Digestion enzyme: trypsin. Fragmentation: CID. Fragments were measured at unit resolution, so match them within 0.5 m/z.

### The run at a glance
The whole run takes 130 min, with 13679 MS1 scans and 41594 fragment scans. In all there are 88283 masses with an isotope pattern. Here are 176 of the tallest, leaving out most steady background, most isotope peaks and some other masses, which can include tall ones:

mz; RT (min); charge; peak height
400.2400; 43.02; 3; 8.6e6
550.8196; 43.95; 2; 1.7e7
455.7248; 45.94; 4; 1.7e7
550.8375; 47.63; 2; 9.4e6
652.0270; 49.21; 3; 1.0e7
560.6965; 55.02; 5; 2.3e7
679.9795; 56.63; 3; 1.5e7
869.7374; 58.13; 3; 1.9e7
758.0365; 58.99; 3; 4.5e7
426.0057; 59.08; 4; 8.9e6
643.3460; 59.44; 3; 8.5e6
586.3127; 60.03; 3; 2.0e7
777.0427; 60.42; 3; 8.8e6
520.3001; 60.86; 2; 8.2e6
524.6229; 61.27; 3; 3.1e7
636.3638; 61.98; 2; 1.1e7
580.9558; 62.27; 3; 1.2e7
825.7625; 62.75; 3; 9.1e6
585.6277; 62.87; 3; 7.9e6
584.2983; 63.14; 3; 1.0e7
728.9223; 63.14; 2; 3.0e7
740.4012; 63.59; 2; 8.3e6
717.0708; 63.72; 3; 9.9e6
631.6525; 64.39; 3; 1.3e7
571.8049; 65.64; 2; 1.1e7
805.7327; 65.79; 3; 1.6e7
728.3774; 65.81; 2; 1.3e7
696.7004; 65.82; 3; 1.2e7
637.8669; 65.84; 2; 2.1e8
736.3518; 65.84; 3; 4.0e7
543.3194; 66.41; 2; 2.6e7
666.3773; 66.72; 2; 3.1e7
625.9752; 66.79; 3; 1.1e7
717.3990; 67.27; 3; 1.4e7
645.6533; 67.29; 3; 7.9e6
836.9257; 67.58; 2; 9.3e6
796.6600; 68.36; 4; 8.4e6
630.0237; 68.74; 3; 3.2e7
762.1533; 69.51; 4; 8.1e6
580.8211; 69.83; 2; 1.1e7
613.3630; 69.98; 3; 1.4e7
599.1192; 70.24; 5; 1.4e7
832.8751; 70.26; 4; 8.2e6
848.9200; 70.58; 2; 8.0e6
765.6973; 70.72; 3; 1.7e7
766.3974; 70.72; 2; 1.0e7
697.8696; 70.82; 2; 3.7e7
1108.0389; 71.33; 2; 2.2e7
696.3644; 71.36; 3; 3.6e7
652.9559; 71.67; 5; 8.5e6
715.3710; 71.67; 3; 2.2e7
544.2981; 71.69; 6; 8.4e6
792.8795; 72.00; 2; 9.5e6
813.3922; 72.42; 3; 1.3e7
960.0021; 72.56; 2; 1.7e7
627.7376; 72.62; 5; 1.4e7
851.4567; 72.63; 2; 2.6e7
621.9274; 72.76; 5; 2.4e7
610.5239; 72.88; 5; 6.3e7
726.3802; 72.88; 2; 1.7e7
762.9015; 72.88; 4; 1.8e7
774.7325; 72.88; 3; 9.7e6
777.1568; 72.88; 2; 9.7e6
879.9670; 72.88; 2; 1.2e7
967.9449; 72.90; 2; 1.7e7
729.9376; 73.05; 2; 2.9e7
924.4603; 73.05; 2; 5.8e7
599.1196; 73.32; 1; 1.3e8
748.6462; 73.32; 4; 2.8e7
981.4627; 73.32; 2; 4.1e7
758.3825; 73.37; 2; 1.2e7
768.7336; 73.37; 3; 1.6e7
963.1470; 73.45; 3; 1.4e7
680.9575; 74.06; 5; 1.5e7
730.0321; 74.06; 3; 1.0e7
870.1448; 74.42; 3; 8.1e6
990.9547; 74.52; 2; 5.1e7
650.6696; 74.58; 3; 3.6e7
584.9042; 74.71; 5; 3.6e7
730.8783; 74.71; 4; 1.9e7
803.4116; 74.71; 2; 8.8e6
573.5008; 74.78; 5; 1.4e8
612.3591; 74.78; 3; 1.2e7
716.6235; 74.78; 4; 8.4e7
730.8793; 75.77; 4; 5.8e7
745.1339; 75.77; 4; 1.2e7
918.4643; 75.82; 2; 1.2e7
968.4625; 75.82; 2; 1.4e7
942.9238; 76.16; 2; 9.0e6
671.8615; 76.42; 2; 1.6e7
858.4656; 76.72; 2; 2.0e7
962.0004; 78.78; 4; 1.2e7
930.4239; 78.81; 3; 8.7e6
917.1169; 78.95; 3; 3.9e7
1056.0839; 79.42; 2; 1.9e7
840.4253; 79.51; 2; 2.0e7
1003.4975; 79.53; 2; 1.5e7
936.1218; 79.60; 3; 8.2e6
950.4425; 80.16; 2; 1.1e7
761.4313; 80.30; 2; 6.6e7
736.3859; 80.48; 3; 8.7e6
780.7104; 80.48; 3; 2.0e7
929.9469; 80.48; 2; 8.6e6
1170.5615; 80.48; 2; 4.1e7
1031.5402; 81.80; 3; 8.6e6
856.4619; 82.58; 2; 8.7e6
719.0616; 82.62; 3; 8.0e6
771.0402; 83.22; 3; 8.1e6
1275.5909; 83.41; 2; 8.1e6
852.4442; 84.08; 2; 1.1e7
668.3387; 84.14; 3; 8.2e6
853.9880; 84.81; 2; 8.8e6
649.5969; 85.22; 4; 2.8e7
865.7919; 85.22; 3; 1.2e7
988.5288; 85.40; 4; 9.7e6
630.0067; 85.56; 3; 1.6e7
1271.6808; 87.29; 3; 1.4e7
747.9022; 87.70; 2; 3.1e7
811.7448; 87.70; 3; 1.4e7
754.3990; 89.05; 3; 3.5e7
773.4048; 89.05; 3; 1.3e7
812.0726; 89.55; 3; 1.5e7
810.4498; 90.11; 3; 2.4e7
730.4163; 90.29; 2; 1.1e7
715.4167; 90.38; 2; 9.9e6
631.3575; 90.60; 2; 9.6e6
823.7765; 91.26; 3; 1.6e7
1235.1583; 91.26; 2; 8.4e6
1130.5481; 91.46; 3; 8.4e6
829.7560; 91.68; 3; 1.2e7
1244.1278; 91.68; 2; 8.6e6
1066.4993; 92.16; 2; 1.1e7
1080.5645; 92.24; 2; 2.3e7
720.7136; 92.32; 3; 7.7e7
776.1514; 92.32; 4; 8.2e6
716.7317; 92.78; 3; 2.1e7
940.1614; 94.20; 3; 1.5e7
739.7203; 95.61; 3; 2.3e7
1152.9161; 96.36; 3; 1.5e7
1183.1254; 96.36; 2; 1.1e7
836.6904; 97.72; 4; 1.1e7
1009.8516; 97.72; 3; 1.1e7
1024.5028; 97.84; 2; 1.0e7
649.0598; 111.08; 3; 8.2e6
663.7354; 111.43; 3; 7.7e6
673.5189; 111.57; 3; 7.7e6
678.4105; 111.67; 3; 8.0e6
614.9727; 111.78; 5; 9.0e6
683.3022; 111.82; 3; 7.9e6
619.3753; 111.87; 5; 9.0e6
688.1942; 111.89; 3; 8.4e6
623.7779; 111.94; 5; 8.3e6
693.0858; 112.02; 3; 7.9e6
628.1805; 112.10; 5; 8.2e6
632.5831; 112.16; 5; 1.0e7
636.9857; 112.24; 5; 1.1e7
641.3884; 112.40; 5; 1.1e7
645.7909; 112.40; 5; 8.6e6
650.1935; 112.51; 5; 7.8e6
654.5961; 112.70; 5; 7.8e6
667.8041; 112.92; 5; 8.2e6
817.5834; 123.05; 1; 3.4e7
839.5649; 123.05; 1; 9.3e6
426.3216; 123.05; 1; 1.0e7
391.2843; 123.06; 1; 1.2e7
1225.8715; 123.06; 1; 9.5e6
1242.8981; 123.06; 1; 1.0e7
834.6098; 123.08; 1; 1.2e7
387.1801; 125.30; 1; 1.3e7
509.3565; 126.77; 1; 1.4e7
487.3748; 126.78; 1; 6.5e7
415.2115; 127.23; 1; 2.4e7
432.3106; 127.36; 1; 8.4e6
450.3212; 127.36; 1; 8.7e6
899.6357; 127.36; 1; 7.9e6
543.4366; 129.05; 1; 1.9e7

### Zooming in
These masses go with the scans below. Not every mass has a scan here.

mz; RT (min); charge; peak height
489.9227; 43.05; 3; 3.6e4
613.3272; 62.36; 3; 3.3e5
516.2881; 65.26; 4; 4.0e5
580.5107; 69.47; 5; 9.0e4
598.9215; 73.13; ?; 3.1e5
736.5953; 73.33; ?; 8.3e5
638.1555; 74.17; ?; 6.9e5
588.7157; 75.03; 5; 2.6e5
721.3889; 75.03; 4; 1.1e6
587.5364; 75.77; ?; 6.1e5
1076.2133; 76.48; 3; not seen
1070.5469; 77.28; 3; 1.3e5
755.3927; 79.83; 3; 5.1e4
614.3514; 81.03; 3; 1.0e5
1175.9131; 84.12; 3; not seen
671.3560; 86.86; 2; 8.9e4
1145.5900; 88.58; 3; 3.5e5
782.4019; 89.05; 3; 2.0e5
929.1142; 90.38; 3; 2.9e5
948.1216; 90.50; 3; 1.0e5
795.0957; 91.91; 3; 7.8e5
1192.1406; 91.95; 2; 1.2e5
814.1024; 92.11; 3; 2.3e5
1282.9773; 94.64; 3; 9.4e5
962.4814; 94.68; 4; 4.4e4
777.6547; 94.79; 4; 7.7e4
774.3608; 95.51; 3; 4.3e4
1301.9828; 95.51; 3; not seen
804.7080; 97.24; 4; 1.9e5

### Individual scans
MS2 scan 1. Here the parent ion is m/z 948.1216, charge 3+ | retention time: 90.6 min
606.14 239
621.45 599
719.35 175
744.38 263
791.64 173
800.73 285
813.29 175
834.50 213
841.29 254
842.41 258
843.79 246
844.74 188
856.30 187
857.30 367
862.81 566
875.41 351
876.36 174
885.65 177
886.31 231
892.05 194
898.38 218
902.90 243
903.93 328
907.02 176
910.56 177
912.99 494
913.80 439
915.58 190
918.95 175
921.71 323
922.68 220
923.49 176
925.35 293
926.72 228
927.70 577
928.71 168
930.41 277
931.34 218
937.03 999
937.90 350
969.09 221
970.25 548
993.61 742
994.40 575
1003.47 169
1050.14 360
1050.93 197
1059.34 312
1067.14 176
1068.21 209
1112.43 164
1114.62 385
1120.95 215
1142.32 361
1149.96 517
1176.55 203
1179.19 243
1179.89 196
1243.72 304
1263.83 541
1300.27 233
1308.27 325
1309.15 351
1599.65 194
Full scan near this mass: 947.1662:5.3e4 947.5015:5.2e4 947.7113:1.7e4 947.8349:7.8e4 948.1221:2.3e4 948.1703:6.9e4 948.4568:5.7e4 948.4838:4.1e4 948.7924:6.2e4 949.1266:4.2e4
Putative peptide: [Carbamidomethyl]-GIEEEEILPGFILC[Carbamidomethyl]DLNNLC[Carbamidomethyl]HSGR [30%]
Fragment annotation: 937.03 -> y16^2+, 993.61 -> y17^2+, 857.30 -> b7, 1050.14 -> y18^2+, 1308.27 -> y22^2+, 1243.72 -> y21^2+, 744.38 -> b6, 1179.19 -> y20^2+

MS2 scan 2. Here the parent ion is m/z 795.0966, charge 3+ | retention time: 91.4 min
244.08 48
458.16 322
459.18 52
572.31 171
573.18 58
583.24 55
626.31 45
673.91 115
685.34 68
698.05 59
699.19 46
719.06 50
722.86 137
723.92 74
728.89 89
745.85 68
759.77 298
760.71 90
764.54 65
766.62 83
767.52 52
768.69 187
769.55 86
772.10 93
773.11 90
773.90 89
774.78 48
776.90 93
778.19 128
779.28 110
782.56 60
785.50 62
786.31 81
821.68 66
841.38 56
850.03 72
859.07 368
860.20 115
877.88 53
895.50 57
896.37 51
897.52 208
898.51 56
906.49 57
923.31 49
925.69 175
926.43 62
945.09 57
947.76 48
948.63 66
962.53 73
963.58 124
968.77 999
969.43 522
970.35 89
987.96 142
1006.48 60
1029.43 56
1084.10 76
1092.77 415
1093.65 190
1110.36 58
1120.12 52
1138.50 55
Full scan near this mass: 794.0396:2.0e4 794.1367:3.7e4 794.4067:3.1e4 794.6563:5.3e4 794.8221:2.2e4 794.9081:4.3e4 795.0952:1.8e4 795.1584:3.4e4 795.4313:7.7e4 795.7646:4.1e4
Putative peptide: AQPVVMATVQLMVQDSLNPTLK [90%]
Fragment annotation: 1092.77 -> y20^2+, 458.16 -> y4, 897.52 -> b9 or b17-H2O^2+, 572.31 -> y5, 963.58 -> b18^2+, 850.03 -> b16^2+, 685.34 -> y6, 573.18 -> y5 isotope, 906.49 -> b17^2+, 945.09 -> y17^2+, 1138.50 -> b11, 459.18 -> y4 isotope, 626.31 -> b6

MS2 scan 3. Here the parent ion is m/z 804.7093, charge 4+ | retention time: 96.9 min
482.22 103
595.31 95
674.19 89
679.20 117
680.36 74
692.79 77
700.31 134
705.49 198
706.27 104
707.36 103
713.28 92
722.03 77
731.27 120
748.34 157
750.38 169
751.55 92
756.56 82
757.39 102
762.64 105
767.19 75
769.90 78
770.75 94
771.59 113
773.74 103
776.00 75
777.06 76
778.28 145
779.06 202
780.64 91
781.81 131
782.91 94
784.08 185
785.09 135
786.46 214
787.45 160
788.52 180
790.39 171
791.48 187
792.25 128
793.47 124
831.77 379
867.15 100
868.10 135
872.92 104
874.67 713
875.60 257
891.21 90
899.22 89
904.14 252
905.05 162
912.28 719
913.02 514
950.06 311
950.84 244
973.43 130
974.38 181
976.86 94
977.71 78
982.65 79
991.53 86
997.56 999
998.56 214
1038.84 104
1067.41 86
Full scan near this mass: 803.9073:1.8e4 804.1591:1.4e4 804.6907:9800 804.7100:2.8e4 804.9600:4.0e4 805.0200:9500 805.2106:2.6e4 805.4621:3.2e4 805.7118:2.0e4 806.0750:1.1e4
Putative peptide: LLAALLEDEGGNGRPLLQAAKGLAGAVSELLR [99%]
Fragment annotation: 997.56 -> y30^3+, 912.28 -> y27^3+, 874.67 -> y26^3+, 831.77 -> y25^3+, 950.06 -> y28^3+, 904.14 -> y18^2+, 482.22 -> b5, 867.15 -> b17^2+, 595.31 -> b6

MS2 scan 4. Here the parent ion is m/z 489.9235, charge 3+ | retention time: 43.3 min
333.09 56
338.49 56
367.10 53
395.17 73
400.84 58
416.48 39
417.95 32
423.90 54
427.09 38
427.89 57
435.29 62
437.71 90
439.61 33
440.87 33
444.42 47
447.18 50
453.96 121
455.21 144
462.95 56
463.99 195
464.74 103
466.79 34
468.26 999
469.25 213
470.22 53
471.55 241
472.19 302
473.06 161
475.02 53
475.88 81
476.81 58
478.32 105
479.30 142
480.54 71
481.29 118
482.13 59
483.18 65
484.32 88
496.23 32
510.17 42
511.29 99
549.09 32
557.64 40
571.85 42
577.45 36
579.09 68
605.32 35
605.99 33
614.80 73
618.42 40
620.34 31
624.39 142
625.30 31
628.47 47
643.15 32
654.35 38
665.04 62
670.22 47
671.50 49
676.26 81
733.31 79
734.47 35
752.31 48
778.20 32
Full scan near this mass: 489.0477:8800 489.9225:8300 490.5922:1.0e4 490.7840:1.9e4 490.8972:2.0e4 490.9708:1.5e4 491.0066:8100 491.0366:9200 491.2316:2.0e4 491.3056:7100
Putative peptide: VTAPQPAANGDLASR [90%]
Fragment annotation: 479.30 -> b5-H2O, 437.71 -> y9^2+, 484.32 -> parent-H2O^3+, 618.42 -> y6

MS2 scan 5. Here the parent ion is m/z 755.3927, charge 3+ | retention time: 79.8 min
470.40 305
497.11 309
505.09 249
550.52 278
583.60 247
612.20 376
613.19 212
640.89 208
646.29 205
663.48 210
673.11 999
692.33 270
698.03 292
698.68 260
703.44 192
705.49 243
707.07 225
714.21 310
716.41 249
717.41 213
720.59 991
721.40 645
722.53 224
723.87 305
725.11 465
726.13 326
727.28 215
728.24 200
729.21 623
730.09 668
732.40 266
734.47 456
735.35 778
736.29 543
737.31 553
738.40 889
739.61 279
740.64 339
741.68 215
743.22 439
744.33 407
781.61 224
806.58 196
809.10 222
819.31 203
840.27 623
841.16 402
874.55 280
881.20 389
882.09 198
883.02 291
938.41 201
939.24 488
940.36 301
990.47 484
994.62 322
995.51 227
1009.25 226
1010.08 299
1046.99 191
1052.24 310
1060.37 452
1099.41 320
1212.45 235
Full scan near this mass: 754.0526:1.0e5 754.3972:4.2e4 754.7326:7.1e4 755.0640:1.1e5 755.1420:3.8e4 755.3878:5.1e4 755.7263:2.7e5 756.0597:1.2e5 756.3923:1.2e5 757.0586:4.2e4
Putative peptide: TRLQQELDDLLVDLDH[Carbamidomethyl]QR [65%]
Fragment annotation: 840.27 -> y6, 939.24 -> y7, 725.11 -> y5, 841.16 -> y6 isotope, 612.20 -> y4, 1099.41 -> b9, 497.11 -> y3, 940.36 -> y7 isotope, 1212.45 -> b10, 663.48 -> b11^2+, 640.89 -> y10^2+, 819.31 -> y13^2+

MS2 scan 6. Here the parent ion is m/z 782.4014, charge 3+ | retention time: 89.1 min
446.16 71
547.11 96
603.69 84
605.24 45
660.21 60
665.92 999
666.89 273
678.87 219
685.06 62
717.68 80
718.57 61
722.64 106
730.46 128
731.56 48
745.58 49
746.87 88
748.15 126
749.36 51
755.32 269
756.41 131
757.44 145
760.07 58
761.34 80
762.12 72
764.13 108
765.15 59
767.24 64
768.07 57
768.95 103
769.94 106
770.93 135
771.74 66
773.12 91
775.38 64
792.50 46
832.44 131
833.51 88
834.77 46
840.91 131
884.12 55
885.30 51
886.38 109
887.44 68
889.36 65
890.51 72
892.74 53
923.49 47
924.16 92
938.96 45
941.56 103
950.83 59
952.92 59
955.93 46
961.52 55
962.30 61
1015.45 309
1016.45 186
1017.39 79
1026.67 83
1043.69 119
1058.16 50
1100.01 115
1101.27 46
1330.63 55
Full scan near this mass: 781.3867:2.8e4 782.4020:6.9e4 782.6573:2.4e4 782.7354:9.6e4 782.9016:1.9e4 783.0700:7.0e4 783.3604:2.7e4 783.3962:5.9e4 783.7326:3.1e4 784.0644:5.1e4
Putative peptide: [Carbamidomethyl]-LLC[Carbamidomethyl]ESLLEPGC[Carbamidomethyl]QLESLWIK [35%]
Fragment annotation: 665.92 -> y11^2+, 1015.45 -> b8, 755.32 -> b6-H2O, 757.44 -> y6-H2O, 756.41 -> b6-H2O isotope, 730.46 -> y12^2+, 1043.69 -> b17^2+, 1100.01 -> b18^2+, 886.38 -> b7, 941.56 -> b16-H2O^2+, 773.12 -> b6, 446.16 -> y3, 887.44 -> b7 isotope, 775.38 -> y6, 660.21 -> b5, 1330.63 -> y11

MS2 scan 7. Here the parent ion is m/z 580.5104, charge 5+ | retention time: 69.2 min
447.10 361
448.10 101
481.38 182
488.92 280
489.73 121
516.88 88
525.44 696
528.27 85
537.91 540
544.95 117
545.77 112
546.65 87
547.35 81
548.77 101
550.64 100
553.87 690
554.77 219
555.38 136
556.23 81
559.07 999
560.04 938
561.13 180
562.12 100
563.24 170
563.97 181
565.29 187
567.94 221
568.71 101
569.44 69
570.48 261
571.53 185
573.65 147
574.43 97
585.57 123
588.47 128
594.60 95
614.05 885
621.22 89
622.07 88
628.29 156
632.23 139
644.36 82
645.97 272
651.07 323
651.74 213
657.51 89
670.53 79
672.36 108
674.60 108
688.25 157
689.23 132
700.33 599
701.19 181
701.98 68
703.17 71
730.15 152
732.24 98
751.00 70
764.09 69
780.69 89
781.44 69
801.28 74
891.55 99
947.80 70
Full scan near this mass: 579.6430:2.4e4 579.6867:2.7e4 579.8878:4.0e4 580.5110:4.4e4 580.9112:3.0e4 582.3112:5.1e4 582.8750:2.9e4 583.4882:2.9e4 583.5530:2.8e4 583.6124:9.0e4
Putative peptide: SRPHENVVVSPHGIASILGM[Oxidation]LQLGADGK [85%]
Fragment annotation: 700.33 -> b20^3+, 447.10 -> y5, 651.07 -> b19^3+, 688.25 -> y7, 448.10 -> y5 isotope, 801.28 -> y8, 703.17 -> b6-H2O, 947.80 -> b18^2+

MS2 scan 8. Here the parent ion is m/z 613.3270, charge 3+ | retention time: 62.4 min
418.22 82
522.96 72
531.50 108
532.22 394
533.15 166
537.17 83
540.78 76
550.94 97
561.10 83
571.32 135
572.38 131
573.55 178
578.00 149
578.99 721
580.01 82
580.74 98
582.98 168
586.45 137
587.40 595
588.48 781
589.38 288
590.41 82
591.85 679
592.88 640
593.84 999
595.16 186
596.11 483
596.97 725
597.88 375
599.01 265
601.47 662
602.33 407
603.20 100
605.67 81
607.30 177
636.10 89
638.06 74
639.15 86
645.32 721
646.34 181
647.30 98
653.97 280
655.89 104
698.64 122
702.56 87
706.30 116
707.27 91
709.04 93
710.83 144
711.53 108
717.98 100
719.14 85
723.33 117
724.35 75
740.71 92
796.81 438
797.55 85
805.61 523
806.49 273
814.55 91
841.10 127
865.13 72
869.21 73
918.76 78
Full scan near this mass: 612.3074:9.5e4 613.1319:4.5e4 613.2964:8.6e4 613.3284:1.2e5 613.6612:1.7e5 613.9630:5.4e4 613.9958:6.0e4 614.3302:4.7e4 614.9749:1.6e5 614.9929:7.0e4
Putative peptide: [Carbamidomethyl]-ASTLHLQTGNLLNWGR [25%]
Fragment annotation: 645.32 -> y5, 532.22 -> y4, 653.97 -> b12^2+, 646.34 -> y5 isotope, 533.15 -> y4 isotope, 710.83 -> b13^2+, 418.22 -> y3, 540.78 -> b10^2+

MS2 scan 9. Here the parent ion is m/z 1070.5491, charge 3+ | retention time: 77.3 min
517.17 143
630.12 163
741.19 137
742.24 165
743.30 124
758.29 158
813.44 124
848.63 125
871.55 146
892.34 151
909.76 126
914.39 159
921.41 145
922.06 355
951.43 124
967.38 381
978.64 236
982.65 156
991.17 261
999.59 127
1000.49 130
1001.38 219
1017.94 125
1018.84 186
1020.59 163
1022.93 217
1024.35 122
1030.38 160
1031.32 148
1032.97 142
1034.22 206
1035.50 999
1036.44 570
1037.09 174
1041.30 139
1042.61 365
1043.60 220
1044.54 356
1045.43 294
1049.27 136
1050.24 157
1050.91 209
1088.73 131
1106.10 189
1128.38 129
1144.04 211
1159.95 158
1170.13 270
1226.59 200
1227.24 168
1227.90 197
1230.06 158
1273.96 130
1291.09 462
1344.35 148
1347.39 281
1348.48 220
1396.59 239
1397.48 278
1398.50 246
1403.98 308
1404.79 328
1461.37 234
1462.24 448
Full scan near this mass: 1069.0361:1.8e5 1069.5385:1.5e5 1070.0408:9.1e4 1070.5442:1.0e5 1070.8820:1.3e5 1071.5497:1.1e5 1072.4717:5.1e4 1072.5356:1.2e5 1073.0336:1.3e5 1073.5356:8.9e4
Putative peptide: [Gln->pyro-Glu]-QQPADAAARPGVHETLSEIQQQLQLLDNR [90%]
Fragment annotation: 1291.09 -> b24^2+, 1403.98 -> b26^2+, 1347.39 -> b25^2+, 1170.13 -> b22^2+, 991.17 -> y27^3+, 1461.37 -> b27^2+, 1226.59 -> b23^2+, 1106.10 -> b21^2+, 758.29 -> y6, 1159.95 -> y20^2+, 892.34 -> b9, 1344.35 -> y24^2+, 871.55 -> y7, 921.41 -> b18^2+, 517.17 -> y4, 1032.97 -> y17^2+ or b20-H2O^2+, 999.59 -> y8, 813.44 -> b16^2+

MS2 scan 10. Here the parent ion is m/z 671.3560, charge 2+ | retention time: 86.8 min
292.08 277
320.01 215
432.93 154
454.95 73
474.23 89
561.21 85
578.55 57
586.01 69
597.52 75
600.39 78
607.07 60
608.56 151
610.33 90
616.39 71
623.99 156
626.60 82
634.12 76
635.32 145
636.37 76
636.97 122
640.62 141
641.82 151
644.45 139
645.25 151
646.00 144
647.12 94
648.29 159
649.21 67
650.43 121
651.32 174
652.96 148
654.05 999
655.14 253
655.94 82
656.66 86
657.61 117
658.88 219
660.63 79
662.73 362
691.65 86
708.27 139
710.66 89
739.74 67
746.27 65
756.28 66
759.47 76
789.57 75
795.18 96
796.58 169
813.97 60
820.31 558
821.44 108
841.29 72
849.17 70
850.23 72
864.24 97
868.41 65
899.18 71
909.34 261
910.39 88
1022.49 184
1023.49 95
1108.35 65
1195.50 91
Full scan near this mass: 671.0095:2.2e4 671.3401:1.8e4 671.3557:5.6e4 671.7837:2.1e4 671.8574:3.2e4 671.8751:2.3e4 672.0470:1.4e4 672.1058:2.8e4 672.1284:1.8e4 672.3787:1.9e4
Putative peptide: [Carbamidomethyl]-DFLNSFSTLLK [65%] / D[Carbamidomethyl]FLNSFSTLLK [10%]
Fragment annotation (first sequence): 292.08 -> a2, 909.34 -> y8, 320.01 -> b2, 1022.49 -> y9, 432.93 -> b3, 708.27 -> y6, 795.18 -> y7, 1023.49 -> y9 isotope, 1195.50 -> b10, 474.23 -> y4, 910.39 -> y8 isotope, 561.21 -> y5, 634.12 -> b5, 850.23 -> b7-H2O, 868.41 -> b7

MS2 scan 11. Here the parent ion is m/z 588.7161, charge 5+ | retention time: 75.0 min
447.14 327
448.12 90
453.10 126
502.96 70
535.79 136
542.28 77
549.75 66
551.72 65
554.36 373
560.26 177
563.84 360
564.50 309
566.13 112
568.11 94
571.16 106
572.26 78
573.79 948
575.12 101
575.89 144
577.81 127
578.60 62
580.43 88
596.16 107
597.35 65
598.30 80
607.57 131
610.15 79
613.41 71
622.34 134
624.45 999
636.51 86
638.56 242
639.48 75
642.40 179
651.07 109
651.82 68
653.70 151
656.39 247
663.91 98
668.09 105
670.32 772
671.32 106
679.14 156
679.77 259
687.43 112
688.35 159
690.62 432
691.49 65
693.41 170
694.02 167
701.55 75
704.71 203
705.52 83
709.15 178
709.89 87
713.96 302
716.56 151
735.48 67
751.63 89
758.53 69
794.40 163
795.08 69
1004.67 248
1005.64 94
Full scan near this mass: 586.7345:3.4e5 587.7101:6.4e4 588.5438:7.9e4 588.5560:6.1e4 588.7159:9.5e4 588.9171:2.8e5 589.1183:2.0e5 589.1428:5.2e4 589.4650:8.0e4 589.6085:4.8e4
Putative peptide: unassigned

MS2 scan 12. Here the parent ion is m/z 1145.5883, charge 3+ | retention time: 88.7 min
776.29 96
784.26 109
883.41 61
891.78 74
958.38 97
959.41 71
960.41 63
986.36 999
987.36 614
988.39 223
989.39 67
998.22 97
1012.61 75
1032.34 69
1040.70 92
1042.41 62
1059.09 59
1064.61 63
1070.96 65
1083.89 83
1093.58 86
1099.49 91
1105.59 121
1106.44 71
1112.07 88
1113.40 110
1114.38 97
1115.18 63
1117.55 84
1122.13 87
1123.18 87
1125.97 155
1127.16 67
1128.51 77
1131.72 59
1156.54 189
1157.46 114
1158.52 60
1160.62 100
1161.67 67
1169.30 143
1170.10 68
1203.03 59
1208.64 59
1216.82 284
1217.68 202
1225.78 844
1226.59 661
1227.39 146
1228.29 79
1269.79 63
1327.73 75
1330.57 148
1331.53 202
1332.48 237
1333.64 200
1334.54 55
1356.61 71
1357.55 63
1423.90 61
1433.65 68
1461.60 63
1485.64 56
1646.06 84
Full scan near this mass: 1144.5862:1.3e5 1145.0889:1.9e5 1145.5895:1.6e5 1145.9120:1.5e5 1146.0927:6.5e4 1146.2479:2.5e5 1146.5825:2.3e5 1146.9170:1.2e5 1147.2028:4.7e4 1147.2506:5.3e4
Putative peptide: ALDRNGDGVVDIGELQQGLQSLGIPLGQDAEEK [90%]
Fragment annotation: 986.36 -> y9, 987.36 -> y9 isotope, 1156.54 -> y11, 1330.57 -> b26^2+, 1105.59 -> y21^2+, 1157.46 -> y11 isotope, 776.29 -> y7, 1099.49 -> y10, 1122.13 -> y32^3+, 1083.89 -> b21^2+, 1012.61 -> y19^2+, 1356.61 -> y13, 1357.55 -> y13 isotope, 1208.64 -> b12-NH3

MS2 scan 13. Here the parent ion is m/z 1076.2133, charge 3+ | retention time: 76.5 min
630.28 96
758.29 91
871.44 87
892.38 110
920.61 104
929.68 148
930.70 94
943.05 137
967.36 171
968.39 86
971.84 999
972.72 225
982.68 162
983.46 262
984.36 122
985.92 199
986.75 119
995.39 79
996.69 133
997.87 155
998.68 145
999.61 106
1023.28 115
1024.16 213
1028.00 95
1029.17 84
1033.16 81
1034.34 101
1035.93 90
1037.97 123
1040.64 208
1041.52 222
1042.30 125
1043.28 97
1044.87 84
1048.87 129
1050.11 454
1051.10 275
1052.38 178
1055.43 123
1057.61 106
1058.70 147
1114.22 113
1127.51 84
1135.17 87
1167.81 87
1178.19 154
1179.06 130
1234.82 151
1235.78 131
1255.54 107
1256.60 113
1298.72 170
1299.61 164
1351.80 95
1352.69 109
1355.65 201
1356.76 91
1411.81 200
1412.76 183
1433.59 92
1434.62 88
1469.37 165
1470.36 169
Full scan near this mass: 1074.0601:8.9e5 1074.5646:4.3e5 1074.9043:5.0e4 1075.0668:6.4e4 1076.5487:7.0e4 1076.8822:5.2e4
Relative to scan 9, this peptide measures about 16.99 Da heavier. Shared peaks include scan 9's y6 and y7. Shifted by that mass, divided by the ion's charge: scan 9's b25^2+ to 1355.65.
Putative peptide: QQPADAAARPGVHETLSEIQQQLQLLDNR [90%]
Fragment annotation: 1050.11 -> b20^2+, 1355.65 -> b25^2+, 1255.54 -> y10, 630.28 -> y5, 758.29 -> y6, 871.44 -> y7, 1127.51 -> y9, 1033.16 -> y17^2+

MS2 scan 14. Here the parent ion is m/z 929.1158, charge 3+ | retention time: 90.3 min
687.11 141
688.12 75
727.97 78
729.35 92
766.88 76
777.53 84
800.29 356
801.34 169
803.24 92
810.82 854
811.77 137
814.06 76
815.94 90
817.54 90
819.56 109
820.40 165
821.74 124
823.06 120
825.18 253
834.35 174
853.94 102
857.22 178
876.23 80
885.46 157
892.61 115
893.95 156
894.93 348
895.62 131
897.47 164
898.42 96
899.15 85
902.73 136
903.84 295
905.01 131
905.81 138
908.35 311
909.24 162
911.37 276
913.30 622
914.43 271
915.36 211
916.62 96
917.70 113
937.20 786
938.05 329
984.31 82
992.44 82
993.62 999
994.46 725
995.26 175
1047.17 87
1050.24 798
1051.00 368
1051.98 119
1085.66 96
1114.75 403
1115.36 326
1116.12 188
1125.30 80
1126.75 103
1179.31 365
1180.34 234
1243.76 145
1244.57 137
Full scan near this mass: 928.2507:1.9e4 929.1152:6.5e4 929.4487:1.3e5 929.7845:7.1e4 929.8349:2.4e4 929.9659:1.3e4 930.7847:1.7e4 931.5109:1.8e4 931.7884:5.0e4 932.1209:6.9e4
Putative peptide: GIEEEEILPGFILC[Carbamidomethyl]DLNNLC[Carbamidomethyl]HSGR [90%]
Fragment annotation: 993.62 -> y17^2+, 1050.24 -> y18^2+, 937.20 -> y16^2+, 913.30 -> b8, 1114.75 -> y19^2+, 1179.31 -> y20^2+, 800.29 -> b7, 914.43 -> b8 isotope, 801.34 -> b7 isotope, 1243.76 -> y21^2+, 1085.66 -> b19^2+, 729.35 -> y6

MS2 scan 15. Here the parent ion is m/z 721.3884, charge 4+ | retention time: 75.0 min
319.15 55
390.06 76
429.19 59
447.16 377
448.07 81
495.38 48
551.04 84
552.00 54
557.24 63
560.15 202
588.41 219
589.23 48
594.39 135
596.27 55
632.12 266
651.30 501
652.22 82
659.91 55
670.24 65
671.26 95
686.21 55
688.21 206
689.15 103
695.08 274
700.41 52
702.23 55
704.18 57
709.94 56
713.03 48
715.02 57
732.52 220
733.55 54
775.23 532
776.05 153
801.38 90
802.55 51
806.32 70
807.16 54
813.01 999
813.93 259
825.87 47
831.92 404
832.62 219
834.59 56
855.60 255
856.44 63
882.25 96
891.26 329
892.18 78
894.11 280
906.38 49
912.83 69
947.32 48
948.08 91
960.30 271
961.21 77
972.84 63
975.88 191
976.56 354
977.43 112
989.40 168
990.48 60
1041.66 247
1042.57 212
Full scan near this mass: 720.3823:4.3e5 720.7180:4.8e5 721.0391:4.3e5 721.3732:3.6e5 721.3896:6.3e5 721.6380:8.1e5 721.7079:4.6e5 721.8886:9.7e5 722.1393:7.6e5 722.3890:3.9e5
Against scan 7, this peptide measures about 15.99 Da lighter. Shared peaks include scan 7's b18^2+, b19^3+, y5, y7 and y8.
Putative peptide: SRPHENVVVSPHGIASILGMLQLGADGK [99%]
Fragment annotation: 813.01 -> b23^3+, 775.23 -> b22^3+, 651.30 -> b19^3+, 831.92 -> b24^3+ or y17-H2O^2+, 447.16 -> y5, 891.26 -> b17^2+, 632.12 -> b18^3+, 855.60 -> b25^3+, 1041.66 -> b20^2+, 732.52 -> b21^3+, 688.21 -> y7, 560.15 -> y6, 975.88 -> b19^2+, 989.40 -> y10, 594.39 -> b17^3+, 689.15 -> y7 isotope, 671.26 -> y7-NH3, 801.38 -> y8, 448.07 -> y5 isotope, 390.06 -> y4, 990.48 -> y10 isotope, 429.19 -> y5-H2O, 704.18 -> b6-NH3, 834.59 -> b16^2+, 319.15 -> y3, 802.55 -> y8 isotope, 947.32 -> b18^2+

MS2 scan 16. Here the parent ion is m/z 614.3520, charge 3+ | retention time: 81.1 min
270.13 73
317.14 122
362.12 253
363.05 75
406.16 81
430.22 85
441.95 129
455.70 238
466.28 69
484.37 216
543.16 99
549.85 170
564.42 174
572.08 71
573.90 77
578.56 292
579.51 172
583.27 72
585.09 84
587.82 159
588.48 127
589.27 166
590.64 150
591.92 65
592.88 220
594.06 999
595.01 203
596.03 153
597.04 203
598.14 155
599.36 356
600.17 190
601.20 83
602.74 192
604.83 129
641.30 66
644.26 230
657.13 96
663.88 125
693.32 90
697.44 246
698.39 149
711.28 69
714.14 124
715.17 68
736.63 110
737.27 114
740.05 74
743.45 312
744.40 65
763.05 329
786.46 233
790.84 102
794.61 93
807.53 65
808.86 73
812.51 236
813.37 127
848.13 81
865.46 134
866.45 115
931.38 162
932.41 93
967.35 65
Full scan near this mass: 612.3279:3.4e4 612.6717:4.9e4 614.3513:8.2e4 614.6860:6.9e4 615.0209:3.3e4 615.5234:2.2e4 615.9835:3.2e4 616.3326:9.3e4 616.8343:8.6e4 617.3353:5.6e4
Putative peptide: [Carbamidomethyl]-VLVC[Carbamidomethyl]GAGPVGMVTLLVAK [50%]
Fragment annotation: 599.36 -> b12^2+, 763.05 -> b15^2+, 743.45 -> y7, 455.70 -> b9^2+, 812.51 -> b16^2+, 786.46 -> y16^2+, 644.26 -> y6, 592.88 -> y12^2+, 484.37 -> b10^2+, 564.42 -> y11^2+, 549.85 -> b11^2+, 931.38 -> y9, 714.14 -> b7, 317.14 -> y3, 736.63 -> y15^2+, 543.16 -> y5, 657.13 -> b6 or y14^2+, 932.41 -> y9 isotope, 430.22 -> y4, 848.13 -> b17^2+, 270.13 -> b2, 466.28 -> y9^2+, 715.17 -> b7 isotope, 744.40 -> y7 isotope, 967.35 -> b10

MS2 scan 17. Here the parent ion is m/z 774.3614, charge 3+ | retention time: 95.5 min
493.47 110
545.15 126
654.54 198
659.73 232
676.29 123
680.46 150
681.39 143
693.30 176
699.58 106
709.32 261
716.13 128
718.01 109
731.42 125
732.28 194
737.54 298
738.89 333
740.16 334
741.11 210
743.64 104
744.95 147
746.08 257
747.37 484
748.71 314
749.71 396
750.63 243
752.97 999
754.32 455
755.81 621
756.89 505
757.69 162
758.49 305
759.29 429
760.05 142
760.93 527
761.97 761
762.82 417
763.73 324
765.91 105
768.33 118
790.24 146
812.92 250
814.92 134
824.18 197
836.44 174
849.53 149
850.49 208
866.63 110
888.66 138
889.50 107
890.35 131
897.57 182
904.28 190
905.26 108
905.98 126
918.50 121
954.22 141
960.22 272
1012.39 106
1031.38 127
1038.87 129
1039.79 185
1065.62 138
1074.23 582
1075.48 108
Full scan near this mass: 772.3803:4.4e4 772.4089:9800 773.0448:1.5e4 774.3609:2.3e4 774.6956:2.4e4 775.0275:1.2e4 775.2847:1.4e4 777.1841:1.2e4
Putative peptide: DQSQAADMLC[Carbamidomethyl]VVVNNMEQLR [90%]
Fragment annotation: 1074.23 -> b19^2+, 709.32 -> b13^2+, 659.73 -> b12^2+, 904.28 -> y7, 1039.79 -> y18^2+, 790.24 -> y6, 545.15 -> y4, 676.29 -> y5, 905.26 -> y7 isotope

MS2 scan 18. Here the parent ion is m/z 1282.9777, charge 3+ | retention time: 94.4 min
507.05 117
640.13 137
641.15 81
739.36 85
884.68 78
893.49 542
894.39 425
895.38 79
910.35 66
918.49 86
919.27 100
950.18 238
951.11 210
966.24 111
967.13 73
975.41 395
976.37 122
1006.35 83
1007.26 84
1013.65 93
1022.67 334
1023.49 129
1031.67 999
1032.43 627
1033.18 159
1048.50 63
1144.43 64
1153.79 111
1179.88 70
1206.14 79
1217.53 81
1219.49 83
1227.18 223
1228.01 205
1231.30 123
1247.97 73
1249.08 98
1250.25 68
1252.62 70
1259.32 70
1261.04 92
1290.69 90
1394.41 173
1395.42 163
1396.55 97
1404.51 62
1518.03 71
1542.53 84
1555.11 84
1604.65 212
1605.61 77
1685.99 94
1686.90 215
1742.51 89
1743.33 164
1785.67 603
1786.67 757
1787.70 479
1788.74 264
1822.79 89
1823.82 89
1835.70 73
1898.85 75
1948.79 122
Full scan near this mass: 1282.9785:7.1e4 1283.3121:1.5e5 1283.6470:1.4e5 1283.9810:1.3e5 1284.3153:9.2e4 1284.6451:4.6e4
Putative peptide: HLEEPLSLQELDTSSGVLLPFFDPDTNIVYLC[Carbamidomethyl]GK [90%]
Fragment annotation: 1031.67 -> b19^2+, 1786.67 -> y15 isotope, 1785.67 -> y15, 893.49 -> y15^2+, 975.41 -> b18^2+, 1022.67 -> b19-H2O^2+, 950.18 -> y16^2+, 1227.18 -> b22^2+, 1604.65 -> b29^2+, 1394.41 -> y12, 1395.42 -> y12 isotope, 640.13 -> y5, 1948.79 -> b18, 966.24 -> y8, 1153.79 -> b21^2+, 919.27 -> b8, 1685.99 -> b30^2+, 1742.51 -> b31^2+, 1822.79 -> b32^2+, 918.49 -> b17^2+, 739.36 -> y6, 1555.11 -> b28^2+, 1006.35 -> y17^2+, 1898.85 -> y16, 967.13 -> y8 isotope, 1835.70 -> b17, 1144.43 -> b21-H2O^2+, 1404.51 -> b12

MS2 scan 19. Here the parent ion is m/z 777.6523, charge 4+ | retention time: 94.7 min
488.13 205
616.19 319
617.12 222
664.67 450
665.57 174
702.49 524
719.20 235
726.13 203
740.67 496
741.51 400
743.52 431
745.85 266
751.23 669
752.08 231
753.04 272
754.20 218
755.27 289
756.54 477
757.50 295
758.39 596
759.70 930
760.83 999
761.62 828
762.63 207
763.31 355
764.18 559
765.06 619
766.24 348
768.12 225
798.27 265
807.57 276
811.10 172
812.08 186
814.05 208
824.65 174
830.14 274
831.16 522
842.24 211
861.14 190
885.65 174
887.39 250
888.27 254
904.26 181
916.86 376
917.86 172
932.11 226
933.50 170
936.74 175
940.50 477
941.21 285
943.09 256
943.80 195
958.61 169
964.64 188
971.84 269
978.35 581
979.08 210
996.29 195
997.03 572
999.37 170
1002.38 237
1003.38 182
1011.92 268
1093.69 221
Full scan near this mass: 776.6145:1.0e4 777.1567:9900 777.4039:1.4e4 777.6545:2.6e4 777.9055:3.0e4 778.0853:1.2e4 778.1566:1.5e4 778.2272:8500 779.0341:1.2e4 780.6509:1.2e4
Putative peptide: AKELISADLEHTLAELQELDGDVQEALR isolated at M+1 [95%]
Fragment annotation: 978.35 -> b27^3+, 743.52 -> y13^2+, 616.19 -> y5, 887.39 -> y8, 1002.38 -> y9, 932.11 -> b17^2+, 488.13 -> y4, 1003.38 -> y9 isotope

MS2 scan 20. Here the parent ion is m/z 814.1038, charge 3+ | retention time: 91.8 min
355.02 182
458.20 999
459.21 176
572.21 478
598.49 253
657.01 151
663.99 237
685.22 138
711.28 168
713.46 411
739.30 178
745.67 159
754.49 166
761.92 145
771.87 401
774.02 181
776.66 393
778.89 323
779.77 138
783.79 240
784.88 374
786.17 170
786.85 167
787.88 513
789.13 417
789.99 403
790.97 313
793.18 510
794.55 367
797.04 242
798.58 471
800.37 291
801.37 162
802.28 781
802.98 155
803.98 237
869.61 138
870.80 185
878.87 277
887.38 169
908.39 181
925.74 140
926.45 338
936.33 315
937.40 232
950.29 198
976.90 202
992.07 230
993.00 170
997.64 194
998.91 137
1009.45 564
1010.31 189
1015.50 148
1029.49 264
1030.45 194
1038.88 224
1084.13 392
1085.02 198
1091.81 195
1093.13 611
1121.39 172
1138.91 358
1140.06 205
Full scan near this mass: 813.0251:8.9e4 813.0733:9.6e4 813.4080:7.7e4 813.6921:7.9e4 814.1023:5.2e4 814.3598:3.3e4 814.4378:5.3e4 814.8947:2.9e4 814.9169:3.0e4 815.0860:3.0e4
Putative peptide: no reliable match

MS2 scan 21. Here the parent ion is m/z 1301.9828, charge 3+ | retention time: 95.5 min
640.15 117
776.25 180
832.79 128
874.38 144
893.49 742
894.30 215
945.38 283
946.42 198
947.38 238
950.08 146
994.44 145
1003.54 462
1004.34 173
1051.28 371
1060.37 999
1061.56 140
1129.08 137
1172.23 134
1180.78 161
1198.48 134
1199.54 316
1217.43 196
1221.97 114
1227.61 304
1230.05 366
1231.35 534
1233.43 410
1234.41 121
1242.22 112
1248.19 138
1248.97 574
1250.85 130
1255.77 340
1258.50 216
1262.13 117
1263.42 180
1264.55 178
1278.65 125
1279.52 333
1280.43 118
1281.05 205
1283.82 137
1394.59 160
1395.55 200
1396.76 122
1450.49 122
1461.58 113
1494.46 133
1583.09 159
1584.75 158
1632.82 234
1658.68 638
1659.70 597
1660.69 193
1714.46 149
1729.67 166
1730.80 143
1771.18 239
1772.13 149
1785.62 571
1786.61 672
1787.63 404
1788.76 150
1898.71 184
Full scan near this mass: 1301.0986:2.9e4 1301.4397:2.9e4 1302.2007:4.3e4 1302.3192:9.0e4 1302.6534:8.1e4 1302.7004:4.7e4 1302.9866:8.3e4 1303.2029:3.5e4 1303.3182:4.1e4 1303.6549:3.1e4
Putative peptide: [Carbamidomethyl]-HLEEPLSLQELDTSSGVLLPFFDPDTNIVYLC[Carbamidomethyl]GK [20%] / H[Carbamidomethyl]LEEPLSLQELDTSSGVLLPFFDPDTNIVYLC[Carbamidomethyl]GK [10%]
Fragment annotation (first sequence): 1060.37 -> b19^2+, 893.49 -> y15^2+, 1786.61 -> y15 isotope, 1785.62 -> y15, 1003.54 -> b18^2+, 1233.43 -> b10, 1255.77 -> b22^2+, 1279.52 -> y11, 1771.18 -> b31^2+, 947.38 -> b17^2+, 1632.82 -> b29^2+, 1898.71 -> y16, 776.25 -> b6, 1394.59 -> y12, 1583.09 -> b28^2+, 1714.46 -> b30^2+, 950.08 -> y16^2+, 994.44 -> b18-H2O^2+, 1234.41 -> b10 isotope, 1280.43 -> y11 isotope, 640.15 -> y5, 1221.97 -> y22^2+, 1461.58 -> b12

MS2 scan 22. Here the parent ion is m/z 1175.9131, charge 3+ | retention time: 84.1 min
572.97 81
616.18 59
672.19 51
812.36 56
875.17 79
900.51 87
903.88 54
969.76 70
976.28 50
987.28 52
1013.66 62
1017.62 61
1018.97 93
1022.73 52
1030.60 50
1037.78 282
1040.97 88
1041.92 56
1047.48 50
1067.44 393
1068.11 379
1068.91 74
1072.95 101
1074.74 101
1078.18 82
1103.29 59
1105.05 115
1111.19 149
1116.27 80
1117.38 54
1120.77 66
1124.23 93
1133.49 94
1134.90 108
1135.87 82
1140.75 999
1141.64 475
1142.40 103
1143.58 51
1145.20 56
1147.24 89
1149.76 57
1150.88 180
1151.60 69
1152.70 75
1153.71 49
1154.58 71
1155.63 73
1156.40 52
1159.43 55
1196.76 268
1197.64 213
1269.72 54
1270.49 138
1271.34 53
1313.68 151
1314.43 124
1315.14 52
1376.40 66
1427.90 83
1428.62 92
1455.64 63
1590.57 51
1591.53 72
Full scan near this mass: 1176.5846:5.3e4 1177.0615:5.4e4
Putative peptide: [Gln->pyro-Glu]-QQADFVDLSFPTISSTGPNGAIIHYAPVPETNR [90%]
Fragment annotation: 1196.76 -> y23^2+, 1270.49 -> y24^2+, 1072.95 -> y30^3+, 1428.62 -> b13-NH3, 1040.97 -> y20^2+, 900.51 -> b8, 1427.90 -> y27^2+, 875.17 -> y16^2+, 1455.64 -> b28^2+, 616.18 -> y5, 812.36 -> y7, 987.28 -> b9, 672.19 -> b6

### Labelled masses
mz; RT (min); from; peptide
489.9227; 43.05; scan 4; VTAPQPAANGDLASR
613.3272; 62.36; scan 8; [Carbamidomethyl]-ASTLHLQTGNLLNWGR (only a guess)
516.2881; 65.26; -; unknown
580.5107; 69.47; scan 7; SRPHENVVVSPHGIASILGM[Oxidation]LQLGADGK
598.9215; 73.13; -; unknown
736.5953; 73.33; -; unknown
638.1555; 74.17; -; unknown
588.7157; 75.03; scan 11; unknown
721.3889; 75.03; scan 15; SRPHENVVVSPHGIASILGMLQLGADGK
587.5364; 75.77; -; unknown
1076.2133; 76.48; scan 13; QQPADAAARPGVHETLSEIQQQLQLLDNR
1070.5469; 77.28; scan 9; [Gln->pyro-Glu]-QQPADAAARPGVHETLSEIQQQLQLLDNR
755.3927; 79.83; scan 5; TRLQQELDDLLVDLDH[Carbamidomethyl]QR (uncertain)
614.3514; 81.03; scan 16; [Carbamidomethyl]-VLVC[Carbamidomethyl]GAGPVGMVTLLVAK (uncertain)
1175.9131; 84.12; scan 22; [Gln->pyro-Glu]-QQADFVDLSFPTISSTGPNGAIIHYAPVPETNR
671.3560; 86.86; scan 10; [Carbamidomethyl]-DFLNSFSTLLK (uncertain)
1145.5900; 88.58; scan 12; ALDRNGDGVVDIGELQQGLQSLGIPLGQDAEEK
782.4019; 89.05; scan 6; [Carbamidomethyl]-LLC[Carbamidomethyl]ESLLEPGC[Carbamidomethyl]QLESLWIK (only a guess)
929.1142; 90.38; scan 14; GIEEEEILPGFILC[Carbamidomethyl]DLNNLC[Carbamidomethyl]HSGR
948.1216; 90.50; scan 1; [Carbamidomethyl]-GIEEEEILPGFILC[Carbamidomethyl]DLNNLC[Carbamidomethyl]HSGR (only a guess)
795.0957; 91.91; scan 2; AQPVVMATVQLMVQDSLNPTLK
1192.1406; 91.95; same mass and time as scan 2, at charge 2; AQPVVMATVQLMVQDSLNPTLK
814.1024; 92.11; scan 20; unknown
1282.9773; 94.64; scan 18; HLEEPLSLQELDTSSGVLLPFFDPDTNIVYLC[Carbamidomethyl]GK
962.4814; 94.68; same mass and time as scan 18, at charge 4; HLEEPLSLQELDTSSGVLLPFFDPDTNIVYLC[Carbamidomethyl]GK
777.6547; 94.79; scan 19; AKELISADLEHTLAELQELDGDVQEALR isolated at M+1
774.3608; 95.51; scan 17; DQSQAADMLC[Carbamidomethyl]VVVNNMEQLR
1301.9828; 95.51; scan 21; [Carbamidomethyl]-HLEEPLSLQELDTSSGVLLPFFDPDTNIVYLC[Carbamidomethyl]GK (only a guess)
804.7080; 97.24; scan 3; LLAALLEDEGGNGRPLLQAAKGLAGAVSELLR